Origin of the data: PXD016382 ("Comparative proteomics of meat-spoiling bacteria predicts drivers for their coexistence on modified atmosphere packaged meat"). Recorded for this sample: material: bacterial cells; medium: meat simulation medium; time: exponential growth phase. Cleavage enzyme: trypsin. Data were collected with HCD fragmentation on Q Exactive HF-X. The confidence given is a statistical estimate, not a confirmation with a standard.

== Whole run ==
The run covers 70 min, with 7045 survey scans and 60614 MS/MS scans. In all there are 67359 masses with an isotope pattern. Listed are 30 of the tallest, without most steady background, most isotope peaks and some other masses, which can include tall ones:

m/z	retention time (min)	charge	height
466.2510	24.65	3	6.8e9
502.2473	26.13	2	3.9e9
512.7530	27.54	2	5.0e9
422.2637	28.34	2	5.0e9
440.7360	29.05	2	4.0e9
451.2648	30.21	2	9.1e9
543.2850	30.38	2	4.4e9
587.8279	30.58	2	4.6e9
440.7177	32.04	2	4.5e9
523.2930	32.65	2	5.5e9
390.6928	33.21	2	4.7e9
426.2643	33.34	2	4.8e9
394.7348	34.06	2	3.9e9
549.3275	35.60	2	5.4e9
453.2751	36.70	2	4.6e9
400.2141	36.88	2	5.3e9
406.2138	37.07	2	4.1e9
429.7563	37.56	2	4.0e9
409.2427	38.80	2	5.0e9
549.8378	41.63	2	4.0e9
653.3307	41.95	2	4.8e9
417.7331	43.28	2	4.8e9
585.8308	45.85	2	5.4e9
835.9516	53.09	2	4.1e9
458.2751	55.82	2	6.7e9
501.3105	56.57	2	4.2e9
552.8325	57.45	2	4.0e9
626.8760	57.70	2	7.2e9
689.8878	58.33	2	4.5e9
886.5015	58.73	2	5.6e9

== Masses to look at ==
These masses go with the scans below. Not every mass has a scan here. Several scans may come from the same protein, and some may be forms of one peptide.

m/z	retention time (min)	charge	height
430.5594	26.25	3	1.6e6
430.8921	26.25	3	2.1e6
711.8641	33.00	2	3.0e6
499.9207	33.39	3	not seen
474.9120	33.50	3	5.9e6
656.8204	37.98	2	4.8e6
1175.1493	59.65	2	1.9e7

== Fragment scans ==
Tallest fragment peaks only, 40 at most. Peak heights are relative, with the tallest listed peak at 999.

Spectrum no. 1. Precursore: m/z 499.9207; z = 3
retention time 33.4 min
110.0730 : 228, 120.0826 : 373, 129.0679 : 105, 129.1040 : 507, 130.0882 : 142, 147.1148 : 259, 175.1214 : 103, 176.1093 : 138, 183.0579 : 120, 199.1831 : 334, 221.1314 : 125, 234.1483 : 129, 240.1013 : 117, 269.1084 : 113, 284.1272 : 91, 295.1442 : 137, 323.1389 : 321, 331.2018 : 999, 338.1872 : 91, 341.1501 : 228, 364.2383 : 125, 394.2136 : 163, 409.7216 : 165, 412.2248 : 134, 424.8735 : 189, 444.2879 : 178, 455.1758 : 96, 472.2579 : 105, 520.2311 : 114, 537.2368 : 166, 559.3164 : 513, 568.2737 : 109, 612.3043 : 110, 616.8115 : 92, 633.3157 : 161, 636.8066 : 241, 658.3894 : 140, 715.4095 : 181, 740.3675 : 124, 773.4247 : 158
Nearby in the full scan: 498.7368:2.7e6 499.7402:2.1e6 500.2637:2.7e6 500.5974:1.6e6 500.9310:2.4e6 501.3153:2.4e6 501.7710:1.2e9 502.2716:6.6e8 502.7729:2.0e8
Potential peptides:
1) (+57.02)-FTQADGAVDKFNK - very weak
2) QQLGGLFTDDFEK - very weak
Marked peaks, taking the likeliest candidate: 120.08: Imm-F | 130.09: y1-NH3 | 147.11: y1

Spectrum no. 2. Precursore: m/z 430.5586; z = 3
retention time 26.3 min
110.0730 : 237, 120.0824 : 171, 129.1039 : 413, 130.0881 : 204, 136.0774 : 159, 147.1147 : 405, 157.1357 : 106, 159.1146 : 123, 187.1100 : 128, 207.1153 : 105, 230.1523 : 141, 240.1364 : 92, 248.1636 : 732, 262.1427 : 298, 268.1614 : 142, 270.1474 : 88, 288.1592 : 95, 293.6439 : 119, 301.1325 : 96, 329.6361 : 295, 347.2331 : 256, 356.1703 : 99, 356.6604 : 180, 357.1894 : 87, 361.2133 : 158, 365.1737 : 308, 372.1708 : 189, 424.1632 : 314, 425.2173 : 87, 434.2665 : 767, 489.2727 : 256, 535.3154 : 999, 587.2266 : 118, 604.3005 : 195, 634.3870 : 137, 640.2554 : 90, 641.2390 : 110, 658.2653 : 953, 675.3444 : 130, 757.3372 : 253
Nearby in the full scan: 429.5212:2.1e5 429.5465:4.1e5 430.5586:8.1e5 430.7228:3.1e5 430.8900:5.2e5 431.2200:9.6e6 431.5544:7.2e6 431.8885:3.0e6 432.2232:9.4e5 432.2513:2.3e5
Potential peptides:
1) QKFT(-18.01)QADGAVDK - very weak
Marked peaks: 120.08: Imm-F | 129.10: y1-H2O | 130.09: y1-NH3 | 147.11: y1 | 240.14: b2-NH3 | 262.14: y2 | 361.21: y3 | 489.27: y5 | 604.30: y6 | 675.34: y7

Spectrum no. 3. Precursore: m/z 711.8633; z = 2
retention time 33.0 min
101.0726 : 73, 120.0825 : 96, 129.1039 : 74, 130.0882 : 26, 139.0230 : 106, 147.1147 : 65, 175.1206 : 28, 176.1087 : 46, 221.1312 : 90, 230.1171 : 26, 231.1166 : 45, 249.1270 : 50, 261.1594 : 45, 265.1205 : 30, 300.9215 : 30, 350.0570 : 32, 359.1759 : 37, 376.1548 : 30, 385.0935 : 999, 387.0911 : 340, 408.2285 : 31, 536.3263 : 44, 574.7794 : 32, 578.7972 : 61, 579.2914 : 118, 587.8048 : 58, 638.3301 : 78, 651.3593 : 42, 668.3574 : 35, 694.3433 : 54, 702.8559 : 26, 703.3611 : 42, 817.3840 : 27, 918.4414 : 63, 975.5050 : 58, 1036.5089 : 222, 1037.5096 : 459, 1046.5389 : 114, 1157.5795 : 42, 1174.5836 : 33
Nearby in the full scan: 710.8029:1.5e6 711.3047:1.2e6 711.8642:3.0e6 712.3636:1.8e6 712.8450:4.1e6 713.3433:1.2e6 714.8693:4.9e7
Potential peptides:
1) FTQAD(-18.01)GAVDKFNK - moderate
Marked peaks: 101.07: Imm-Q | 120.08: Imm-F | 129.10: y1-H2O | 130.09: y1-NH3 | 147.11: y1 | 221.13: a2 | 231.12: b2-H2O | 249.13: b2 | 261.16: y2 | 359.18: b3-H2O | 408.23: y3 | 536.33: y4 | 578.80: y11-H2O++ | 579.29: y11-NH3++ | 587.80: y11++ | 638.33: y12++ | 651.36: y5 | 702.86: precursor-H2O++ | 703.36: precursor-H2O++ isotope | 975.51: y9 | 1046.54: y10 | 1157.58: y11-NH3

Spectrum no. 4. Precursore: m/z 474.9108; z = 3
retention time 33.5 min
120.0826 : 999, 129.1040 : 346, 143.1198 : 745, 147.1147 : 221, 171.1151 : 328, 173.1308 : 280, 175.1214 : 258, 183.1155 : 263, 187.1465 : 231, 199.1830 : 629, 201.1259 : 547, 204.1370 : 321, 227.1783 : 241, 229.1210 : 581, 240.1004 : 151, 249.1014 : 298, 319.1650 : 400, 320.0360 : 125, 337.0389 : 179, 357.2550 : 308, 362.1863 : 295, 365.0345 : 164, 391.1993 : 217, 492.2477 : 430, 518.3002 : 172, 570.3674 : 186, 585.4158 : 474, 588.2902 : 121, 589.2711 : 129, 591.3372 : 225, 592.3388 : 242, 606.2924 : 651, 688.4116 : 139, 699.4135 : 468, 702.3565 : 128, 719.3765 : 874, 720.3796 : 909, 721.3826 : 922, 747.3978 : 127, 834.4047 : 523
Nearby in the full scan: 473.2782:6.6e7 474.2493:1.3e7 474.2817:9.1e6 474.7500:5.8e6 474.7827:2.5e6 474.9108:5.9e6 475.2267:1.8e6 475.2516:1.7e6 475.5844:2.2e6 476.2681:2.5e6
Potential peptides: unknown

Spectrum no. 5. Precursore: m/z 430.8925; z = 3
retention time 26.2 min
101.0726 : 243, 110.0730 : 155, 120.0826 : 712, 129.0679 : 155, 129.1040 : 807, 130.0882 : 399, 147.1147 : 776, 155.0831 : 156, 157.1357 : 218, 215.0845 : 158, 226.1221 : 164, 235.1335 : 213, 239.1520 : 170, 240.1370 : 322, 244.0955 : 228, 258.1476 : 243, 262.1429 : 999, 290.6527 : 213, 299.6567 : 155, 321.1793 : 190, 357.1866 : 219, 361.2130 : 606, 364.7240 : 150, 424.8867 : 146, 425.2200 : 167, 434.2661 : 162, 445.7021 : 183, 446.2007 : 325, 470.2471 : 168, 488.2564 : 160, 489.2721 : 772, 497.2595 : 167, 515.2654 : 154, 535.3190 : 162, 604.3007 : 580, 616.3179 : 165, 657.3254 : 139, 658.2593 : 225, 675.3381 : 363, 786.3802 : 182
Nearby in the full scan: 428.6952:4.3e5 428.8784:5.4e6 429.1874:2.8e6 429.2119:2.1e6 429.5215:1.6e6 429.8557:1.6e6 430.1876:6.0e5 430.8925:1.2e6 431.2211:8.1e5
Potential peptides:
1) (-17.03)-QKFTQADGAVDK - strong
Marked peaks: 101.07: Imm-Q | 120.08: Imm-F | 129.07: GA internal | 129.10: y1-H2O | 130.09: y1-NH3 | 147.11: y1 | 240.14: b2 | 244.10: ADG internal | 262.14: y2 | 299.66: b5-H2O++ | 361.21: y3 | 424.89: precursor-H2O+++ | 425.22: precursor-H2O+++ isotope | 470.25: b4-H2O | 488.26: b4 | 489.27: y5 | 515.27: b10++ | 604.30: y6 | 616.32: b5 | 657.33: y7-H2O | 675.34: y7

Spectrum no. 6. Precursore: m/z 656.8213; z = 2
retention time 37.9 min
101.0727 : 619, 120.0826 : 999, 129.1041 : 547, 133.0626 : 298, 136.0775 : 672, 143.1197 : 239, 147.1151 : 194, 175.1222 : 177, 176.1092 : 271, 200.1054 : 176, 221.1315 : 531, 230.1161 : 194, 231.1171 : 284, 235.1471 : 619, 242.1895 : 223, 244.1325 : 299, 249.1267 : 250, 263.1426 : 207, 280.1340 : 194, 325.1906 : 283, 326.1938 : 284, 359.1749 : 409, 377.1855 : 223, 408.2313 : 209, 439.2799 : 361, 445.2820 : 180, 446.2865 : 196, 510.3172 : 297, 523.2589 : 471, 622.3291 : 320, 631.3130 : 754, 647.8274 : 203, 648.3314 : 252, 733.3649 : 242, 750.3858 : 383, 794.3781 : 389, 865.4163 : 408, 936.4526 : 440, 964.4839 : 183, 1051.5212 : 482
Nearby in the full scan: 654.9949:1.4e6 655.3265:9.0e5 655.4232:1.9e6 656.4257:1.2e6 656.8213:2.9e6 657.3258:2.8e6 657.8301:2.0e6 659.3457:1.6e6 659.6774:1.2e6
Potential peptides:
1) FTQADGAVDKFN - very strong
Marked peaks: 101.07: Imm-Q | 120.08: Imm-F | 133.06: y1 | 200.11: QA internal | 221.13: a2 | 230.12: TQ internal | 231.12: b2-H2O | 244.13: DK internal | 249.13: b2 | 280.13: y2 | 359.17: b3-H2O | 377.19: b3 | 408.23: y3 | 523.26: y4 | 622.33: y5 | 733.36: y7-NH3 | 750.39: y7 | 865.42: y8 | 936.45: y9

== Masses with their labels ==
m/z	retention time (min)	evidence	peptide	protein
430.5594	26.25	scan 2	QKFT(-18.01)QADGAVDK (only a guess)	rpmE2, if the peptide is right
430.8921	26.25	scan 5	(-17.03)-QKFTQADGAVDK	rpmE2
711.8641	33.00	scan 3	FTQAD(-18.01)GAVDKFNK (uncertain)	rpmE2, if the peptide is right
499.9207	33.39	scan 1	(+57.02)-FTQADGAVDKFNK (only a guess)	rpmE2, if the peptide is right
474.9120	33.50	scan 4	not assigned	-
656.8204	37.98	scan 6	FTQADGAVDKFN	rpmE2
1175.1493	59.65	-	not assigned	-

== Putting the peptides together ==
- Scans 5 and 6: 2 peptides of Large ribosomal subunit protein bL31B (rpmE2, A0A9Q3XT55). These scans cover residues 61-74 of its 88 residues. Scans 1, 2 and 3 may belong here too.